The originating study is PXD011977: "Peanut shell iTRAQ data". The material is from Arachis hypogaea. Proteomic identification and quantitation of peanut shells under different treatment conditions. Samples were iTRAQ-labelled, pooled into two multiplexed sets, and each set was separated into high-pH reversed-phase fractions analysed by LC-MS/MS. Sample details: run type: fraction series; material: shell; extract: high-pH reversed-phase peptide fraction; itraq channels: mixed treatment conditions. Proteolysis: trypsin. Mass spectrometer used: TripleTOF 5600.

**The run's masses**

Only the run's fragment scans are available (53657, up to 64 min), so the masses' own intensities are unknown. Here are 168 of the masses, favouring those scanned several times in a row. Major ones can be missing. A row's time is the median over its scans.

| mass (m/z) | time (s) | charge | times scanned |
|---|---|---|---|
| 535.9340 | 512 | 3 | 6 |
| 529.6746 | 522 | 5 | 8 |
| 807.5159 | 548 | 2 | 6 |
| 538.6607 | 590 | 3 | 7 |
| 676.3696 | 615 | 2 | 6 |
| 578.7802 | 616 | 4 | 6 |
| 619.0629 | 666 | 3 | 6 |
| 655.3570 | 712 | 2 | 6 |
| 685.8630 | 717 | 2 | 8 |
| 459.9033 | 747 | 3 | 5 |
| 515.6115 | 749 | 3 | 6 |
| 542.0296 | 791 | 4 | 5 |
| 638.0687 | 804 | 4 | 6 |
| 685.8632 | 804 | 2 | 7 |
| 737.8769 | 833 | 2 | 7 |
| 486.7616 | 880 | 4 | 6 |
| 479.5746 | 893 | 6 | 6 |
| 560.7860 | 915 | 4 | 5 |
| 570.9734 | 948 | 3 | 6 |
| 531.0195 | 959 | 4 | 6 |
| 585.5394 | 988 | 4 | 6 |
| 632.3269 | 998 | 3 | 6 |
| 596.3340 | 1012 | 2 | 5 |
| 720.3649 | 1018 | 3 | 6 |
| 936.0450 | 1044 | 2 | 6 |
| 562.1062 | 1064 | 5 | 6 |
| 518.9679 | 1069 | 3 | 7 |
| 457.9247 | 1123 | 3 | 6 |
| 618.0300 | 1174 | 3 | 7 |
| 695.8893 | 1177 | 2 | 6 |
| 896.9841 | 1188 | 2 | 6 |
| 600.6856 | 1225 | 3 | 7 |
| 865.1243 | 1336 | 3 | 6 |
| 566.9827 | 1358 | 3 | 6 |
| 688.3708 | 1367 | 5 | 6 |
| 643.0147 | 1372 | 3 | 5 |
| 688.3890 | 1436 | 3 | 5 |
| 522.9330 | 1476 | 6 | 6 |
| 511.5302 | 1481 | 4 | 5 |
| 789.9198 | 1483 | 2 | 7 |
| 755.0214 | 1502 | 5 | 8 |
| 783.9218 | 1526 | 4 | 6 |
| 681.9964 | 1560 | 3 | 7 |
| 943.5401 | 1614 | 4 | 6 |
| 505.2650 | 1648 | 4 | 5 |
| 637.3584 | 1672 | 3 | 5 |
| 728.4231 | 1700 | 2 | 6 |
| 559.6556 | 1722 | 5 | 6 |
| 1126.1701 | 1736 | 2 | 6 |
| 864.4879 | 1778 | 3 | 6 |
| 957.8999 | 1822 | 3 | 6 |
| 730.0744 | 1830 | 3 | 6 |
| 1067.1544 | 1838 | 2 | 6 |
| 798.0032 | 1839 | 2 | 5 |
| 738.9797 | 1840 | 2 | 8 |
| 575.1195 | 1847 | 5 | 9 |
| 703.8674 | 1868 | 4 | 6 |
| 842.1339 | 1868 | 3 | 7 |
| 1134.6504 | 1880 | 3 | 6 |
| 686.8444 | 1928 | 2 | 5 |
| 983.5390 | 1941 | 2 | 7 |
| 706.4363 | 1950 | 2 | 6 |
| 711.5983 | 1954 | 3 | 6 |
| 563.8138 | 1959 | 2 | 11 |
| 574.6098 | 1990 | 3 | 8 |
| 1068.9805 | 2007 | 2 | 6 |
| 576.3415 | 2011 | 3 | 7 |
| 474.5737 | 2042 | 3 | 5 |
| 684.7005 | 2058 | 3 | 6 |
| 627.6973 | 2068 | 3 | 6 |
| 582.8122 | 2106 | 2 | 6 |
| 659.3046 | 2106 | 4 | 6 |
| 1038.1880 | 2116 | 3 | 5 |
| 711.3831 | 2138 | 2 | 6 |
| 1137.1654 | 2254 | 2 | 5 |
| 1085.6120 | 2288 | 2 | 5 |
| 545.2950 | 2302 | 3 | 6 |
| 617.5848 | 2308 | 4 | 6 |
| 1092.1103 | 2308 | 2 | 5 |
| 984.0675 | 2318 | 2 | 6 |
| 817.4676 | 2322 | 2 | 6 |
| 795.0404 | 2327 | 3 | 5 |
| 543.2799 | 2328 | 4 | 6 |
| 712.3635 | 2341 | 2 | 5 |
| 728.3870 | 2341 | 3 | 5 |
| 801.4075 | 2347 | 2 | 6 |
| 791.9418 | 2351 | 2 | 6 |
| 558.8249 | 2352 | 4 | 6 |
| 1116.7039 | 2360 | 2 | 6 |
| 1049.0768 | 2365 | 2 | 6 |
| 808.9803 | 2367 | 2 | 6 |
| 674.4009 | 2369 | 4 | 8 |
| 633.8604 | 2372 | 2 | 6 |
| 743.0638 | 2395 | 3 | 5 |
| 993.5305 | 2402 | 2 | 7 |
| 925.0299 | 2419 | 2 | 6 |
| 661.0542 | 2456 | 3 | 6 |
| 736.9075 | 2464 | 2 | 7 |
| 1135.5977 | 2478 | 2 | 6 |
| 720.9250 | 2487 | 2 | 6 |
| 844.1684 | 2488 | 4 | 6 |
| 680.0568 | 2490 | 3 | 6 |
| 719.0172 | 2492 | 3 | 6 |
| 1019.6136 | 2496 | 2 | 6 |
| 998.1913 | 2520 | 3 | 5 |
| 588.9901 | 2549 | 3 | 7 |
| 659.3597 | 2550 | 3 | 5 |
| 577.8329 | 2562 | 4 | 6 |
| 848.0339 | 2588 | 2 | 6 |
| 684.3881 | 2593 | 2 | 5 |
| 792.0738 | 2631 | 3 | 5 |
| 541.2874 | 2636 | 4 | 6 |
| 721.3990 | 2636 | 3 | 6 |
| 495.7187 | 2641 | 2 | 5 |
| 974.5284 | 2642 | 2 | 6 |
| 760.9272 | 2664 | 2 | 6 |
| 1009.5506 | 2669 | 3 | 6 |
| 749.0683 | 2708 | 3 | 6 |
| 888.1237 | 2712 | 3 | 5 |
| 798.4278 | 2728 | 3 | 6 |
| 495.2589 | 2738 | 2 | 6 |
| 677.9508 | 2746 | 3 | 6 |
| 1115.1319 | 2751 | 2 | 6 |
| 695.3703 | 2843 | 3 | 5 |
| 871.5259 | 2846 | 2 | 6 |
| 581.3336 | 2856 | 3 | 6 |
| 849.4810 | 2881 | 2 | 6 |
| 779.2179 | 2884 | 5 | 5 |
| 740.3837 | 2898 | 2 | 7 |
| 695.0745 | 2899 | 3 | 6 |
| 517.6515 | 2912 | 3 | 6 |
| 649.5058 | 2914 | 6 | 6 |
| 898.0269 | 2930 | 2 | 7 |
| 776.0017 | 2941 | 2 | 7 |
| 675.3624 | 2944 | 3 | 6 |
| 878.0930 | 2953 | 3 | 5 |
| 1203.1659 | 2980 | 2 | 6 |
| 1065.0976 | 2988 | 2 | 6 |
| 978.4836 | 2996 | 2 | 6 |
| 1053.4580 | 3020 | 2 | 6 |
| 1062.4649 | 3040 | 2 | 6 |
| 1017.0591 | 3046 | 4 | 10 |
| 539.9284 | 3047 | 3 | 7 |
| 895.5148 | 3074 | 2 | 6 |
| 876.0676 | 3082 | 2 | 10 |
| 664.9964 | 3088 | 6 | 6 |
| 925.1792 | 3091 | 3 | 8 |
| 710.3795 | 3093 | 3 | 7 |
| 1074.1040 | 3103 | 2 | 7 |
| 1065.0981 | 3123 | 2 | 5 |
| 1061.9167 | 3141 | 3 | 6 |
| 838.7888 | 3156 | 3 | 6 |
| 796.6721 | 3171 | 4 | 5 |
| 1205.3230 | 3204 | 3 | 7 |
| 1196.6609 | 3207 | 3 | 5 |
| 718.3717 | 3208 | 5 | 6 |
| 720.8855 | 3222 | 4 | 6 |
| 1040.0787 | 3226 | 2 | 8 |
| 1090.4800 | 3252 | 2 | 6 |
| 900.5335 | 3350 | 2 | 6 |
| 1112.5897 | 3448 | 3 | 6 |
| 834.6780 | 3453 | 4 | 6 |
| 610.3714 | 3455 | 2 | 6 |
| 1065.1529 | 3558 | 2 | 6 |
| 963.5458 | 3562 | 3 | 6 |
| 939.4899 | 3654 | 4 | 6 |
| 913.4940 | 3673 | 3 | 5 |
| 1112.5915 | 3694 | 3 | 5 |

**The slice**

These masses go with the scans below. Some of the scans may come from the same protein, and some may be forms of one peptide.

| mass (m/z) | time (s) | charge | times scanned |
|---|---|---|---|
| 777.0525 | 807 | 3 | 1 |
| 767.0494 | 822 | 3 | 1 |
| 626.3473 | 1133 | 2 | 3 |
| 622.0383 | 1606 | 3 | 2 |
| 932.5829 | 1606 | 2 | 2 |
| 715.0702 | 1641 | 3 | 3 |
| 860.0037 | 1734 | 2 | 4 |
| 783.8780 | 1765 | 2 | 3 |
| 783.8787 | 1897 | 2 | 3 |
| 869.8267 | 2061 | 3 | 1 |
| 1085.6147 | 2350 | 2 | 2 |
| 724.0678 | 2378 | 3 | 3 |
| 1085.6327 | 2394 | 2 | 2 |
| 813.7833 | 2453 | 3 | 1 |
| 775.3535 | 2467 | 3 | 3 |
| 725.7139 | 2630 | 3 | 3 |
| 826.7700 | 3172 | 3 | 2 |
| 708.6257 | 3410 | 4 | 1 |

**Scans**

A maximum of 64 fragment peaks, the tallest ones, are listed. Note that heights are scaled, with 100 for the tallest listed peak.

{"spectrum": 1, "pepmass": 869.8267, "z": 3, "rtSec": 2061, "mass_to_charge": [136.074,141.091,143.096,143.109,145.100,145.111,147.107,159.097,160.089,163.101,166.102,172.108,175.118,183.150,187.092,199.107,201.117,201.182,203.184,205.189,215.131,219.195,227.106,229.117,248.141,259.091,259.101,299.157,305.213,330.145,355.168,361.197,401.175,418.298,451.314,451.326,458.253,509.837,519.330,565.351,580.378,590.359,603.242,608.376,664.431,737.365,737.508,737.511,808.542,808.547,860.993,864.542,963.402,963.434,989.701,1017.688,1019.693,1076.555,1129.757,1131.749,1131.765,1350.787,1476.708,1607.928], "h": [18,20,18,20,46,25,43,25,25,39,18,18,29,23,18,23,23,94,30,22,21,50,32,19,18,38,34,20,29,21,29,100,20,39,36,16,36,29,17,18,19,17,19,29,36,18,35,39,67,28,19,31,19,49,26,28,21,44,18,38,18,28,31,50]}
Peak identities:
175.12,y1
305.21,cleaved tag
361.20,y2
737.51,b1
808.55,b2
963.43,y7
1131.77,b5
Candidate peptides: {"[iTRAQ8plex]-K[iTRAQ8plex]APILPTSDLPENFDWR": 0.75}
From: Cysteine proteinase (Ahy_B06g079858, A0A444YGD5), if the peptide is right

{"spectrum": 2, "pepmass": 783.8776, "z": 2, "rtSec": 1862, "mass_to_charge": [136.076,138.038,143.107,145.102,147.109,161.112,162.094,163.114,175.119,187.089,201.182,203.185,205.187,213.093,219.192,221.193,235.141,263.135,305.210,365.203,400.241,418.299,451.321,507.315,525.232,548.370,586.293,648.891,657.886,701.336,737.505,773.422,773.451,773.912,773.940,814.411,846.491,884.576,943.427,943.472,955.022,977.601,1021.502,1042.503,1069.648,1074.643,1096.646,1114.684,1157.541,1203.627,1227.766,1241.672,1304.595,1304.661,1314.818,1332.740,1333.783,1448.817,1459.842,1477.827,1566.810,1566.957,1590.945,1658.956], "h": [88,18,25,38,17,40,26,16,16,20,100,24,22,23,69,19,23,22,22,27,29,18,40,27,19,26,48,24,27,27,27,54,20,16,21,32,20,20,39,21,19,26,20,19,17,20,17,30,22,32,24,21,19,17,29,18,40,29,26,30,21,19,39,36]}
Peak identities:
136.08,imm(Y)
175.12,y1
235.14,a2
263.14,b2
525.23,b4
586.29,y6
814.41,y8
1042.50,y10
1157.54,y11
1304.60,y12
Candidate peptides: {"VYFDVEIDGEPAGR": 0.80}
From: Peptidyl-prolyl cis-trans isomerase (Ahy_A01g004413, A0A445EW07), if the peptide is right

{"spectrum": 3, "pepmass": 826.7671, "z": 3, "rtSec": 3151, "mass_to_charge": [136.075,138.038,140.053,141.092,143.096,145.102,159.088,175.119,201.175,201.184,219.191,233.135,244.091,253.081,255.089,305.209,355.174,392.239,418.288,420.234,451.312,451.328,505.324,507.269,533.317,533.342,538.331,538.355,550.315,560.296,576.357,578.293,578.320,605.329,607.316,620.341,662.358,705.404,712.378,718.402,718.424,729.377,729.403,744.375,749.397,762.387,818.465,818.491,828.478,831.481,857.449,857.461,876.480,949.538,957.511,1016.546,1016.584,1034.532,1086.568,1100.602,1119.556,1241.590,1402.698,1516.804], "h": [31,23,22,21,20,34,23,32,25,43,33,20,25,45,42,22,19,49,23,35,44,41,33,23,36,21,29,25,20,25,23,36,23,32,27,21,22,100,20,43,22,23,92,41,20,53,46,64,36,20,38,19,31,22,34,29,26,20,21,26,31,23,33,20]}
Peak identities:
175.12,y1
305.21,cleaved tag
420.23,y7-18^2
505.32,a2
533.32,b2
607.32,y5
662.36,b3
749.40,b4
857.46,y7
1119.56,y9
Candidate peptides: {"[iTRAQ8plex]-LDESINGINVFDHIEVFGR": 0.85}
From: HECT-type E3 ubiquitin transferase (Ahy_B07g086471, A0A444Y9S2)

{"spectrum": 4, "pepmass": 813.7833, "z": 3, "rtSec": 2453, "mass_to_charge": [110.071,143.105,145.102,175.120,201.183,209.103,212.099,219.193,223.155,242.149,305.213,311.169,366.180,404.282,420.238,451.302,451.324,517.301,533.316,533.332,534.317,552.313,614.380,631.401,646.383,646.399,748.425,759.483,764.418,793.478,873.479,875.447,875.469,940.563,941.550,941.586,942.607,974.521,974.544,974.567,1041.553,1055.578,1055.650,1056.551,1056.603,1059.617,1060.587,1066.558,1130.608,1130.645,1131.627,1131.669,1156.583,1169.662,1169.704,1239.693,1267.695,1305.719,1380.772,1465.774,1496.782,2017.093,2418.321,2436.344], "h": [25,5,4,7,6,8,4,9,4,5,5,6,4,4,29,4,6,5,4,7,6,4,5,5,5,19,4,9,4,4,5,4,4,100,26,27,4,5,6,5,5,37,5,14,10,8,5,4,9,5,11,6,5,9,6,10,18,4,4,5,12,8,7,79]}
Peak identities:
110.07,imm(H)
175.12,y1
305.21,cleaved tag
404.28,b1
614.38,b3-18
875.47,b6
974.54,b7
1041.55,y9
1156.58,y10
1380.77,b11-18
1465.77,y13
Candidate peptides: {"[iTRAQ8plex]-VVEADGVPLVDTEALHAMIR": 0.90}
From: HECT-type E3 ubiquitin transferase (Ahy_B07g086471, A0A444Y9S2)

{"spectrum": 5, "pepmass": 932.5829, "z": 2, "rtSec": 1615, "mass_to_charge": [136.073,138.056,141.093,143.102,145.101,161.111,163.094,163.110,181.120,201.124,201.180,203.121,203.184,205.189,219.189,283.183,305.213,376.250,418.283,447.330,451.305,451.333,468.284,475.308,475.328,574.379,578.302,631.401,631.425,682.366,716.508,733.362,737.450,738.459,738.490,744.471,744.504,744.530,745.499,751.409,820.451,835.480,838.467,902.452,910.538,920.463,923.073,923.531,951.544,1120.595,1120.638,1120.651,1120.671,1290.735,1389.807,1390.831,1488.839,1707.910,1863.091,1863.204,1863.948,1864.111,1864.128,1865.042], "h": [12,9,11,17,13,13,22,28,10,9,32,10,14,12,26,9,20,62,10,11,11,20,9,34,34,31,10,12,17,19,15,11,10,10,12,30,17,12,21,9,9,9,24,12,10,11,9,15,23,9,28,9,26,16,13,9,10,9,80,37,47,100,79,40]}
Peak identities:
376.25,b1
447.33,a2
451.31,y1
475.31,b2
574.38,b3
631.40,b4
738.46,y4
744.50,b5
835.48,y5-18
1120.65,y8
1290.74,y10
1389.81,y11
1864.11,p
Candidate peptides: {"[iTRAQ8plex]-AVVGLPLGDSSLK[iTRAQ8plex]": 0.90}
From: phosphoribosylaminoimidazole carboxylase (Ahy_B09g097121, A0A444XNG7)

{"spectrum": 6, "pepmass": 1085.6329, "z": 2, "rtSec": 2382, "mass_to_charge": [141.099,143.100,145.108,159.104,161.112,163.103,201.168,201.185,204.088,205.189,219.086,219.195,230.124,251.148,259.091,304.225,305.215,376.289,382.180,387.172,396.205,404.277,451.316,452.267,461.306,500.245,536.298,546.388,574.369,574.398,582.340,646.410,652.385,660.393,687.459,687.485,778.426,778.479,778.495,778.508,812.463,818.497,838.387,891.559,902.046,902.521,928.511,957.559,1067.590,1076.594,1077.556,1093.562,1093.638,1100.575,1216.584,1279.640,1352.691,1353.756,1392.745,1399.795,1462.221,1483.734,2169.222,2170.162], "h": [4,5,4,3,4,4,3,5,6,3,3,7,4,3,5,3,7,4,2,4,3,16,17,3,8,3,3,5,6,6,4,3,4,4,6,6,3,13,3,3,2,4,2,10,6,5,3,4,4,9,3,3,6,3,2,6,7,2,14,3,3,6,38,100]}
Peak identities:
376.29,a1
404.28,b1
451.32,y1
461.31,b2
546.39,a3
687.46,b4
778.48,y4
818.50,b5
891.56,y5
1076.59,p-18^2
1093.64,y7
1279.64,b10
1352.69,y10
1392.75,b11
1483.73,y11
Candidate peptides: {"[iTRAQ8plex]-VGIIMGSDSDLPVMK[iTRAQ8plex]": 0.99}
From: phosphoribosylaminoimidazole carboxylase (Ahy_B09g097121, A0A444XNG7)

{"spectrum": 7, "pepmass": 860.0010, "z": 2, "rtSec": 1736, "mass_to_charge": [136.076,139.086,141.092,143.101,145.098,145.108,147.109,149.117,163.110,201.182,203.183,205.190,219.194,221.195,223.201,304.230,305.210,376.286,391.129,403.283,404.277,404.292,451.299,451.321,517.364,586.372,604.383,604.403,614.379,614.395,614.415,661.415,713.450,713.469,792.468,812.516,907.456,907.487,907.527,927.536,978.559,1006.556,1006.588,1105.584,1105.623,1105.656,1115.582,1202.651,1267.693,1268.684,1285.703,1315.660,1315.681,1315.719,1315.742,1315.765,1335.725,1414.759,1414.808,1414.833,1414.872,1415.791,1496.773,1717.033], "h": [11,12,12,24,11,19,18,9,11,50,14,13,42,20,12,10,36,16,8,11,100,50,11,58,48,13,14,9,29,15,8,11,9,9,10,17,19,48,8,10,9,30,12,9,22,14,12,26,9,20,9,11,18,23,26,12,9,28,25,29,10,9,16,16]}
Peak identities:
136.08,imm(Y)
305.21,cleaved tag
376.29,a1
391.13,int(SGMD)
404.28,b1
451.32,y1
517.36,b2
604.40,b3
614.38,y2
661.42,b4
713.45,y3
792.47,b5
812.52,y4
907.49,b6
927.54,y5
978.56,a7
1006.56,b7
1105.62,b8
1202.65,y8
1268.68,b9
1315.72,y9
Candidate peptides: {"[iTRAQ8plex]-VLSGMDVVYK[iTRAQ8plex]": 0.99}
From: Peptidyl-prolyl cis-trans isomerase (Ahy_A01g004413, A0A445EW07)

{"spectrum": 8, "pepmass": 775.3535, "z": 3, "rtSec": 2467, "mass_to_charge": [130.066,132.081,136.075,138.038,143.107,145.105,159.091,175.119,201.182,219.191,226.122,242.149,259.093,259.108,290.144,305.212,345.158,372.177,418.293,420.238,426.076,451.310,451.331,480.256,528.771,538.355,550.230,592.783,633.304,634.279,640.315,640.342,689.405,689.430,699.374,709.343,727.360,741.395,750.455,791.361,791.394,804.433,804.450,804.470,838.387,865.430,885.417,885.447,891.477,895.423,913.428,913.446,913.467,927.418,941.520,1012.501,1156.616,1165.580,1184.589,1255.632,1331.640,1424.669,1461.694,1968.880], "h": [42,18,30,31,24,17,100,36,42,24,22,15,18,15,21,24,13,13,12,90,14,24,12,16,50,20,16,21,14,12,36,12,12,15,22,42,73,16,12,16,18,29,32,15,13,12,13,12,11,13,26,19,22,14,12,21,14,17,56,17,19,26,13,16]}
Peak identities: none
Candidate peptides: unassigned

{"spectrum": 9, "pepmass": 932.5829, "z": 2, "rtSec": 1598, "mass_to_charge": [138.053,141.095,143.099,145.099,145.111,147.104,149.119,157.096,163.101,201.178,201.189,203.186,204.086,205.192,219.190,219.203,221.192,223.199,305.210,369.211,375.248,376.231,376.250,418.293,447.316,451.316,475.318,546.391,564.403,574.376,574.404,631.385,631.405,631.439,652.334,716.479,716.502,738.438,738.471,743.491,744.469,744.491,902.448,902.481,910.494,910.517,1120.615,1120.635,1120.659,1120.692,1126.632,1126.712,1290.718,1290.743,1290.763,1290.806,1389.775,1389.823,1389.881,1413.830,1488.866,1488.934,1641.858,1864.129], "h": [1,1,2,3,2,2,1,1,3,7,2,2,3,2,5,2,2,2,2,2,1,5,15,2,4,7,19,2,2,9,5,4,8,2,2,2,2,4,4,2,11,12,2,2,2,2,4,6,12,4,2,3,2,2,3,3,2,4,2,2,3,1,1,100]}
Same precursor as scan 5 and at about the same time. The peaks in common include that scan's b3, b4, b5, y1, y4, y8, y10 and y11.
Peak identities:
305.21,cleaved tag
376.25,b1
447.32,a2
451.32,y1
475.32,b2
546.39,a3
564.40,y2
574.38,b3
631.41,b4
738.47,y4
744.49,b5
910.52,y6
1120.66,y8
1290.76,y10
1389.82,y11
1413.83,b12
1488.87,y12
1864.13,p
Candidate peptides: {"[iTRAQ8plex]-AVVGLPLGDSSLK[iTRAQ8plex]": 0.99}
From: phosphoribosylaminoimidazole carboxylase (Ahy_B09g097121, A0A444XNG7)

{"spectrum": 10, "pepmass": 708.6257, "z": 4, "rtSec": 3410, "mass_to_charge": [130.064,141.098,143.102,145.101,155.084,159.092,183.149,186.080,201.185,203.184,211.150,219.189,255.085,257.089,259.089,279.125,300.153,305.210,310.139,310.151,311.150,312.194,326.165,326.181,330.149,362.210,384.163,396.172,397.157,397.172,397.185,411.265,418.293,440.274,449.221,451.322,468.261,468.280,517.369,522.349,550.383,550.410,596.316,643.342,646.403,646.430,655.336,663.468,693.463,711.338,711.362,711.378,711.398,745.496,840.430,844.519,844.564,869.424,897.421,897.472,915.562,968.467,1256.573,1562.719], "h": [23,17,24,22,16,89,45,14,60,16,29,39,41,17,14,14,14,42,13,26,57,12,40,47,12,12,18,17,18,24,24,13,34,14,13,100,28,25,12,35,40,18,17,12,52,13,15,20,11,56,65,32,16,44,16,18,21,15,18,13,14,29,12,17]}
Peak identities:
159.09,imm(W)
305.21,cleaved tag
440.27,a1
451.32,y1
468.28,b1
550.38,y2
663.47,y3
711.36,b3
968.47,b5
1562.72,b11-18
Candidate peptides: {"[iTRAQ8plex]-YQDWAATDPLDLFEAQIVK[iTRAQ8plex]": 0.90}
From: DNA topoisomerase (Ahy_A04g021518, A0A445DKK9)

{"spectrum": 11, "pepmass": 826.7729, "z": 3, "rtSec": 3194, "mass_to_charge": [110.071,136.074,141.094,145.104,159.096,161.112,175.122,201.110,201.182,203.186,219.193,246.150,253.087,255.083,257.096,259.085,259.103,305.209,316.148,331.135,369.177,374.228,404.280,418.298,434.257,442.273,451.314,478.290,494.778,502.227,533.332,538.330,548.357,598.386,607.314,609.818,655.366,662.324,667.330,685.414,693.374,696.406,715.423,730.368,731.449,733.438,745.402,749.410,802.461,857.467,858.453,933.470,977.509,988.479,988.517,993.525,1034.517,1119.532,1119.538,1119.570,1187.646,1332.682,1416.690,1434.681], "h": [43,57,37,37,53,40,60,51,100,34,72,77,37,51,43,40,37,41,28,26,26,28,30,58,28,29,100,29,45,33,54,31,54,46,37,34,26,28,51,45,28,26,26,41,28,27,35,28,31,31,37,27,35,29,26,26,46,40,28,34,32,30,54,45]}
The same precursor as scan 3. Shared peaks include that scan's b4, y1, y5, y7 and y9.
Peak identities:
110.07,imm(H)
175.12,y1
418.30,b1
478.29,y4
533.33,b2
607.31,y5
609.82,y10^2
749.41,b4
857.47,y7
1119.57,y9
1332.68,y11
Candidate peptides: {"[iTRAQ8plex]-LDESINGINVFDHIEVFGR": 0.99}
From: HECT-type E3 ubiquitin transferase (Ahy_B07g086471, A0A444Y9S2)

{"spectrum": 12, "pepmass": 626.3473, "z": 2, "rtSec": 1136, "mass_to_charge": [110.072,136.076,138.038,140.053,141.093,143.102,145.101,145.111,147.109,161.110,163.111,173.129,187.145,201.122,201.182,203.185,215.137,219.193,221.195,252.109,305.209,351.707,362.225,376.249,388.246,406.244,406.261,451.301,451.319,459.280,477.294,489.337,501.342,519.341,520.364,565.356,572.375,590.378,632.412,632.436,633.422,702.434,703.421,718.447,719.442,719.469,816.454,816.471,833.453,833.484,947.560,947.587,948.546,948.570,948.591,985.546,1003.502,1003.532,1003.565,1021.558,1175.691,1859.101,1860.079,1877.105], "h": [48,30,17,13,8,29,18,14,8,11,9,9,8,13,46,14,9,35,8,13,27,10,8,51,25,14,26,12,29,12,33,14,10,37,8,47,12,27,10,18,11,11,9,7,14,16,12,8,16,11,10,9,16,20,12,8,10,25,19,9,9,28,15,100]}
Peak identities:
305.21,cleaved tag
376.25,b1
459.28,b2-18
477.29,b2
572.38,b3-18
590.38,b3
718.45,b4
816.45,b5-17
833.45,b5
1003.53,b7-18
1021.56,b7
Candidate peptides: {"[iTRAQ8plex]-ATIQDSTVI": 0.99}
From: Glucose-1-phosphate adenylyltransferase (Ahy_A07g036278, A0A445CFS5)

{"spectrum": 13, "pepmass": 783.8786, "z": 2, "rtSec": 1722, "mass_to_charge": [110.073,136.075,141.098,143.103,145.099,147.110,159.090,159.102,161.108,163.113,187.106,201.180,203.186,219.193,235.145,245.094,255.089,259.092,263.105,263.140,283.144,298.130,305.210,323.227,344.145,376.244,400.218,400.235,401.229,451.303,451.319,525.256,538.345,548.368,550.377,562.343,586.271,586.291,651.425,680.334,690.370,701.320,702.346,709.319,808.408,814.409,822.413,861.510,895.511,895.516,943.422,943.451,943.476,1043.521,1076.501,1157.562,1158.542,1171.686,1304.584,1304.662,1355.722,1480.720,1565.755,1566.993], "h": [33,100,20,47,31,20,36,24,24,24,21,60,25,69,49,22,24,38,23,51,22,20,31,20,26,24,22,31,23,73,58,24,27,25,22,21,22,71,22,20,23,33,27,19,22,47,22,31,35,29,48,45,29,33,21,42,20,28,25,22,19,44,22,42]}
Peak identities:
136.08,imm(Y)
235.15,a2
263.14,b2
344.15,int(DVE)
400.24,y4
586.29,y6
701.32,y7
814.41,y8
943.45,y9
1157.56,y11
Candidate peptides: {"VYFDVEIDGEPAGR": 0.99}
From: Peptidyl-prolyl cis-trans isomerase (Ahy_A01g004413, A0A445EW07)

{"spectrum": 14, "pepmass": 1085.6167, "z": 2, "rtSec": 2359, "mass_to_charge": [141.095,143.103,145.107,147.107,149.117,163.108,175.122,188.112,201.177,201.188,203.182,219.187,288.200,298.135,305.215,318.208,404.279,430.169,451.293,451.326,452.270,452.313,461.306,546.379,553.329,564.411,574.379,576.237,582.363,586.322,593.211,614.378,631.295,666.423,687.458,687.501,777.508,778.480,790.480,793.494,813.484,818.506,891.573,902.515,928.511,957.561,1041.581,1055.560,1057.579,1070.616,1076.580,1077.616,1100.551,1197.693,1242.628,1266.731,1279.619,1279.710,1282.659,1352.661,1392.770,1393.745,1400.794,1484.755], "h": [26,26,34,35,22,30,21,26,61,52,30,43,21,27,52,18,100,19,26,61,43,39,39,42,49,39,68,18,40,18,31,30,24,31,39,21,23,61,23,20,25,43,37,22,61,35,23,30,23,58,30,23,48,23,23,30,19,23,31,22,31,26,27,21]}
The same precursor as scan 6 and at about the same time. Recurring here: that scan's b1, b2, b4, b5, y1, y4 and y5.
Peak identities:
305.22,cleaved tag
404.28,b1
451.33,y1
461.31,b2
574.38,b3
582.36,y2
687.46,b4
778.48,y4
818.51,b5
891.57,y5
1076.58,y7-17
Candidate peptides: {"[iTRAQ8plex]-VGIIMGSDSDLPVMK[iTRAQ8plex]": 0.99}
From: phosphoribosylaminoimidazole carboxylase (Ahy_B09g097121, A0A444XNG7)
Apparently also in the isolation window: [iTRAQ8plex]-FTLFDGDISQQYK[iTRAQ8plex] [z=2] - b2 553.33, y2 614.38, b4 813.48, b5 928.51, y6 1070.62, b7 1100.55

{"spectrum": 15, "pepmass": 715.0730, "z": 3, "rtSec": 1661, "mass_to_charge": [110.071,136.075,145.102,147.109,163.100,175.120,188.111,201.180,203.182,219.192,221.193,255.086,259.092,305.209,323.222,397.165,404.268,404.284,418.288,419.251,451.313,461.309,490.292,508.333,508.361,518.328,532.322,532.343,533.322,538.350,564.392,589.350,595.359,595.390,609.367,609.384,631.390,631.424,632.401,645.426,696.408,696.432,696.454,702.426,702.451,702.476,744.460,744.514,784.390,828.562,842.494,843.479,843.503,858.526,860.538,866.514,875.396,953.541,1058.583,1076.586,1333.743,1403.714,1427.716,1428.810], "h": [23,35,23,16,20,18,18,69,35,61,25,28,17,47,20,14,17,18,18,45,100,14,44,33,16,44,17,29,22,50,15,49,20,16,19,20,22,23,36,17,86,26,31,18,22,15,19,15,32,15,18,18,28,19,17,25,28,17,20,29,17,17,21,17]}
Peak identities:
305.21,cleaved tag
419.25,b1
451.31,y1
490.29,b2
508.33,y2
589.35,b3
595.36,y3
696.41,y4
702.45,b4
842.49,b6-18
843.48,b6-17
843.50,b6-18 M+1
866.51,y6
953.54,y7
1058.58,b8-18
1076.59,b8
1333.74,b11
1428.81,b12-18
Candidate peptides: {"[iTRAQ8plex]-NAVLSATDLSGITSGK[iTRAQ8plex] via the M+1 peak": 0.99}
From: ABC1 atypical kinase-like domain-containing protein (Ahy_B10g106113, A0A444X9V4)

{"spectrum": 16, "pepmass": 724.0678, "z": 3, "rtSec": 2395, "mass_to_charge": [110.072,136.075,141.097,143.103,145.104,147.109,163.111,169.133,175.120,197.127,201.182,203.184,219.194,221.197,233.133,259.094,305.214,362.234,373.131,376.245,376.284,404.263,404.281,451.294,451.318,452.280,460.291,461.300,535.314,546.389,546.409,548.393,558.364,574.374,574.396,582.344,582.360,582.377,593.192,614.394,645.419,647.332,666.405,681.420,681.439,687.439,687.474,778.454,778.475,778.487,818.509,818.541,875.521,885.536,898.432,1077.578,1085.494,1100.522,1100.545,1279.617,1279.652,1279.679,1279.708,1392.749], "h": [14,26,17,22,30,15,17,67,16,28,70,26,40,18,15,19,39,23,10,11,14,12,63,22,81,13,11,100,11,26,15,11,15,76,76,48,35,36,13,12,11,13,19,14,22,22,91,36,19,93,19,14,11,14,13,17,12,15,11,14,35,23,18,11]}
Same neutral mass as scan 14, in a different charge state. Shared peaks include scan 14's b1, b2, b4, b5, y1, y2 and y4.
Peak identities:
305.21,cleaved tag
376.28,a1
404.28,b1
451.32,y1
461.30,b2
546.39,a3
574.40,b3
582.36,y2
681.42,y3
687.47,b4
778.48,y4
818.51,b5
875.52,b6
1077.58,b8
1279.65,b10
1392.75,b11
Candidate peptides: {"[iTRAQ8plex]-VGIIMGSDSDLPVMK[iTRAQ8plex]": 0.99}
From: phosphoribosylaminoimidazole carboxylase (Ahy_B09g097121, A0A444XNG7)

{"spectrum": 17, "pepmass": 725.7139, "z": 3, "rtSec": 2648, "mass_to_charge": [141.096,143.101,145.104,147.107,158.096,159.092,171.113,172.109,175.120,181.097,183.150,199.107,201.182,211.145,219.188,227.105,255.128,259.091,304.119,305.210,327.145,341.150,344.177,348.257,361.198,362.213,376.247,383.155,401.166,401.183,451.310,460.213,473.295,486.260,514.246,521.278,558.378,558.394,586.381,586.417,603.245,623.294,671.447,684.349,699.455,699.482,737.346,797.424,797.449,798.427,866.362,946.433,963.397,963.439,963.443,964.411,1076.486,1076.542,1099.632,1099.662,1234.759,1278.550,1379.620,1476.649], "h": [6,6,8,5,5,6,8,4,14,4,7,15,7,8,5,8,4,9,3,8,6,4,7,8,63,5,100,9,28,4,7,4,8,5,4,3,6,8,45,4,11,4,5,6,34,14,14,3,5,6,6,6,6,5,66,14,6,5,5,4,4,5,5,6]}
Peak identities:
159.09,imm(W)
171.11,int(PT-28)
175.12,y1
181.10,int(PT-18)
183.15,int(PI-28)
199.11,int(PT)
211.15,int(PI)
305.21,cleaved tag
344.18,y2-17
348.26,a1
361.20,y2
376.25,b1
401.17,int(PTSD)
473.30,b2
514.25,int(PTSDL)
558.39,a3
586.38,b3
623.29,y4
699.48,b4
737.35,y5
866.36,y6
963.44,y7
1099.63,b8
1278.55,y10
1379.62,y11
1476.65,y12
Candidate peptides: {"[iTRAQ8plex]-APILPTSDLPENFDWR": 0.99}
From: Cysteine proteinase (Ahy_B06g079858, A0A444YGD5)

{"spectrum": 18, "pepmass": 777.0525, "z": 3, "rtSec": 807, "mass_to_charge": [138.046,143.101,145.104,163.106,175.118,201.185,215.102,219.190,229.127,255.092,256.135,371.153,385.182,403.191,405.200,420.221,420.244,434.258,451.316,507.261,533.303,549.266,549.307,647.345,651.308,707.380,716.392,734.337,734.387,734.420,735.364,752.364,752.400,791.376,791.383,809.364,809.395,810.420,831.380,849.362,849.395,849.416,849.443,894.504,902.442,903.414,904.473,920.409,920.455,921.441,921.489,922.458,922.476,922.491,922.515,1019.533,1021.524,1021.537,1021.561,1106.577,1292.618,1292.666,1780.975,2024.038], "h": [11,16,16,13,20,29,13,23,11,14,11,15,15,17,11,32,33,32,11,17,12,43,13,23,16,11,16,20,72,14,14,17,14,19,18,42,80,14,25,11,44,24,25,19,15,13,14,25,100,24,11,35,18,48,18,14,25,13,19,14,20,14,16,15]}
Peak identities:
175.12,y1
215.10,int(VD)
229.13,y2-17
403.19,y4-17
420.22,y4
420.24,b1
533.30,y5
647.35,y6
734.39,y7
752.36,b5
791.38,b6-18
809.40,b6
831.38,y8-18
849.42,y8
902.44,y9-18
903.41,y9-17
904.47,b7-18
920.46,y9
922.48,b7
1021.54,b8
1292.62,b11-18
Candidate peptides: {"[iTRAQ8plex]-DSSGTGLVDSSVAN[Deamidated]SNISSAR": 0.85, "[iTRAQ8plex]-DSSGTGLVDSSVANSN[Deamidated]ISSAR": 0.10}
The site of the modification is ambiguous.
From: Eukaryotic translation initiation factor 4G (Ahy_A06g029973, A0A445CUT3)

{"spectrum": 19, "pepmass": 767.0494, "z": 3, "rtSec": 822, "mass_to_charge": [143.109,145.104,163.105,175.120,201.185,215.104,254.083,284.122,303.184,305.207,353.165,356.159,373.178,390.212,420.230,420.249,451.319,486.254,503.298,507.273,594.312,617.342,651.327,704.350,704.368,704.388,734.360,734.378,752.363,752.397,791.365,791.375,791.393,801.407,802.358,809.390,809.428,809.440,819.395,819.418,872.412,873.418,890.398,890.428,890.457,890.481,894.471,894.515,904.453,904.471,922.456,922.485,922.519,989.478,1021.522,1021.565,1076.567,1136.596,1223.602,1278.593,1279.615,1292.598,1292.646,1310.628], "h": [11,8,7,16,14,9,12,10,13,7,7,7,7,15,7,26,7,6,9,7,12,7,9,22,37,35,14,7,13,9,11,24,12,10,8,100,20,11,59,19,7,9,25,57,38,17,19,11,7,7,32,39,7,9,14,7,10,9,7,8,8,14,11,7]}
Peak identities:
175.12,y1
215.10,int(VD)
373.18,y4-17
390.21,y4
486.25,y10-18^2
503.30,y5
507.27,b2
594.31,b3
617.34,y6
651.33,b4
704.37,y7
734.36,b5-18
752.36,b5
791.38,b6-18
802.36,y8-17
809.39,b6
819.40,y8
872.41,y9-18
873.42,y9-17
890.43,y9
904.47,b7-18
922.49,b7
1021.57,b8
1136.60,b9
1223.60,b10
1278.59,y13
1292.65,b11-18
1310.63,b11
Candidate peptides: {"[iTRAQ8plex]-DSSGTGLVDSSVAN[Deamidated]SNISGAR": 0.98}
From: a variant or close relative of Eukaryotic translation initiation factor 4G (Ahy_A06g029973, A0A445CUT3)

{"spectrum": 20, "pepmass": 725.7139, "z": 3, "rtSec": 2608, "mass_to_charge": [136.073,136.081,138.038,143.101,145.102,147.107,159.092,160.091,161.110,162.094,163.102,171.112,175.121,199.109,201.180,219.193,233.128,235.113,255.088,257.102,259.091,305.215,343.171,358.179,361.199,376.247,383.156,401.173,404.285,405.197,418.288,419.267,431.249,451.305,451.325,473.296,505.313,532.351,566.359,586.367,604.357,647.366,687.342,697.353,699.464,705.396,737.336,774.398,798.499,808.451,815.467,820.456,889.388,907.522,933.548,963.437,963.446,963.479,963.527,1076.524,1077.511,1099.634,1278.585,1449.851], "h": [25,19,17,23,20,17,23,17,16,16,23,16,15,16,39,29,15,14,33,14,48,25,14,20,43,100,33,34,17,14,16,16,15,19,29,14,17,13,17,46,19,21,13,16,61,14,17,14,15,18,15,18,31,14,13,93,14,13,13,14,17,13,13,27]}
Same precursor as scan 17. The peaks in common include scan 17's b1, b2, b8, y1, y2, y5 and y7.
Peak identities:
159.09,imm(W)
175.12,y1
305.22,cleaved tag
361.20,y2
376.25,b1
473.30,b2
699.46,b4
737.34,y5
963.44,y7
1076.52,y8
1099.63,b8
1278.59,y10
Candidate peptides: {"[iTRAQ8plex]-APILPTSDLPENFDWR": 0.99}
From: Cysteine proteinase (Ahy_B06g079858, A0A444YGD5)

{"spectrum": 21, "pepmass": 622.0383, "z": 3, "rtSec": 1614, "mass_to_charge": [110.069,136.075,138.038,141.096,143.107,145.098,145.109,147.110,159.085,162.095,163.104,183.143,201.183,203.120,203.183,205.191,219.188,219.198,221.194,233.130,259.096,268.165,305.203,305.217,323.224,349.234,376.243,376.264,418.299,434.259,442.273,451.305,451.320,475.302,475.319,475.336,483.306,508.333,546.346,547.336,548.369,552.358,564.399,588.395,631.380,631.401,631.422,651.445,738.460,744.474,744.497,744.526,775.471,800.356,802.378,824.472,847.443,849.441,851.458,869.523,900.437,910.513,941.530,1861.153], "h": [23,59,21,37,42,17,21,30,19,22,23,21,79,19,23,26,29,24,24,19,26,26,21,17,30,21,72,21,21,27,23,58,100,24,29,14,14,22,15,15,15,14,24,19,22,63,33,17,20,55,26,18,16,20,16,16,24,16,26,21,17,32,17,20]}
The same neutral mass as scan 5, in a different charge state and at about the same time. Recurring here: scan 5's b1, b2, b4, b5 and y4.
Peak identities:
268.17,int(GLP)
376.24,b1
451.32,y1
475.32,b2
564.40,y2
631.40,b4
651.45,y3
738.46,y4
744.50,b5
910.51,y6
Candidate peptides: {"[iTRAQ8plex]-AVVGLPLGDSSLK[iTRAQ8plex]": 0.99}
From: phosphoribosylaminoimidazole carboxylase (Ahy_B09g097121, A0A444XNG7)

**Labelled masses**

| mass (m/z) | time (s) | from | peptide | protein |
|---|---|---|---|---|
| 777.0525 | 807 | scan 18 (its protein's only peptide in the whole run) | [iTRAQ8plex]-DSSGTGLVDSSVAN[Deamidated]SNISSAR (site uncertain) | Eukaryotic translation initiation factor 4G (A0A445CUT3) (rests on one peptide) |
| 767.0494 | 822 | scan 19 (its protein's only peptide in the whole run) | [iTRAQ8plex]-DSSGTGLVDSSVAN[Deamidated]SNISGAR | a variant or close relative of Eukaryotic translation initiation factor 4G (A0A445CUT3) (rests on one peptide) |
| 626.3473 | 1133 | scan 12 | [iTRAQ8plex]-ATIQDSTVI | Glucose-1-phosphate adenylyltransferase (A0A445CFS5) |
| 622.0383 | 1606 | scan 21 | [iTRAQ8plex]-AVVGLPLGDSSLK[iTRAQ8plex] | phosphoribosylaminoimidazole carboxylase (A0A444XNG7) |
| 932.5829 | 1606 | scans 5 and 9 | [iTRAQ8plex]-AVVGLPLGDSSLK[iTRAQ8plex] | phosphoribosylaminoimidazole carboxylase (A0A444XNG7) |
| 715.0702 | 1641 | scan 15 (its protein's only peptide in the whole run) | [iTRAQ8plex]-NAVLSATDLSGITSGK[iTRAQ8plex] via the M+1 peak | ABC1 atypical kinase-like domain-containing protein (A0A444X9V4) (rests on one peptide) |
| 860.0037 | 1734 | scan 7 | [iTRAQ8plex]-VLSGMDVVYK[iTRAQ8plex] | Peptidyl-prolyl cis-trans isomerase (A0A445EW07) |
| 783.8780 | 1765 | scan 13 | VYFDVEIDGEPAGR | Peptidyl-prolyl cis-trans isomerase (A0A445EW07) |
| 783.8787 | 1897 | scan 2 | VYFDVEIDGEPAGR (uncertain) | Peptidyl-prolyl cis-trans isomerase (A0A445EW07), if the peptide is right |
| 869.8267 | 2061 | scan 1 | [iTRAQ8plex]-K[iTRAQ8plex]APILPTSDLPENFDWR (uncertain) | Cysteine proteinase (A0A444YGD5), if the peptide is right |
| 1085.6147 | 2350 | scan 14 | [iTRAQ8plex]-VGIIMGSDSDLPVMK[iTRAQ8plex] | phosphoribosylaminoimidazole carboxylase (A0A444XNG7) |
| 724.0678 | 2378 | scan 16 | [iTRAQ8plex]-VGIIMGSDSDLPVMK[iTRAQ8plex] | phosphoribosylaminoimidazole carboxylase (A0A444XNG7) |
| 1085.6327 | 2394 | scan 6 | [iTRAQ8plex]-VGIIMGSDSDLPVMK[iTRAQ8plex] | phosphoribosylaminoimidazole carboxylase (A0A444XNG7) |
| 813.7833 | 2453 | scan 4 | [iTRAQ8plex]-VVEADGVPLVDTEALHAMIR | HECT-type E3 ubiquitin transferase (A0A444Y9S2) |
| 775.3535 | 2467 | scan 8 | unknown | - |
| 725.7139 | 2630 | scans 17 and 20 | [iTRAQ8plex]-APILPTSDLPENFDWR | Cysteine proteinase (A0A444YGD5) |
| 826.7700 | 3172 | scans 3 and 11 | [iTRAQ8plex]-LDESINGINVFDHIEVFGR | HECT-type E3 ubiquitin transferase (A0A444Y9S2) |
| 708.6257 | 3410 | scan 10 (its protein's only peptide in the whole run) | [iTRAQ8plex]-YQDWAATDPLDLFEAQIVK[iTRAQ8plex] | DNA topoisomerase (A0A445DKK9) (rests on one peptide) |

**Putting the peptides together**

- Scans 3, 4 and 11: 2 peptides of HECT-type E3 ubiquitin transferase (Ahy_B07g086471, A0A444Y9S2). These scans cover residues 2241-2259 and 2747-2766 of its 3661 residues.
- Scans 5, 6, 9, 14, 16 and 21: 2 peptides of phosphoribosylaminoimidazole carboxylase (Ahy_B09g097121, A0A444XNG7). These scans cover residues 376-388 and 475-489 of its 640 residues.
- Scans 7 and 13: 2 peptides of Peptidyl-prolyl cis-trans isomerase (Ahy_A01g004413, A0A445EW07). These scans cover residues 34-47 and 167-176 of its 201 residues. Scan 2 may belong here too.
- Scans 18 and 19: 2 peptides of Eukaryotic translation initiation factor 4G (Ahy_A06g029973, A0A445CUT3) or of its close relatives.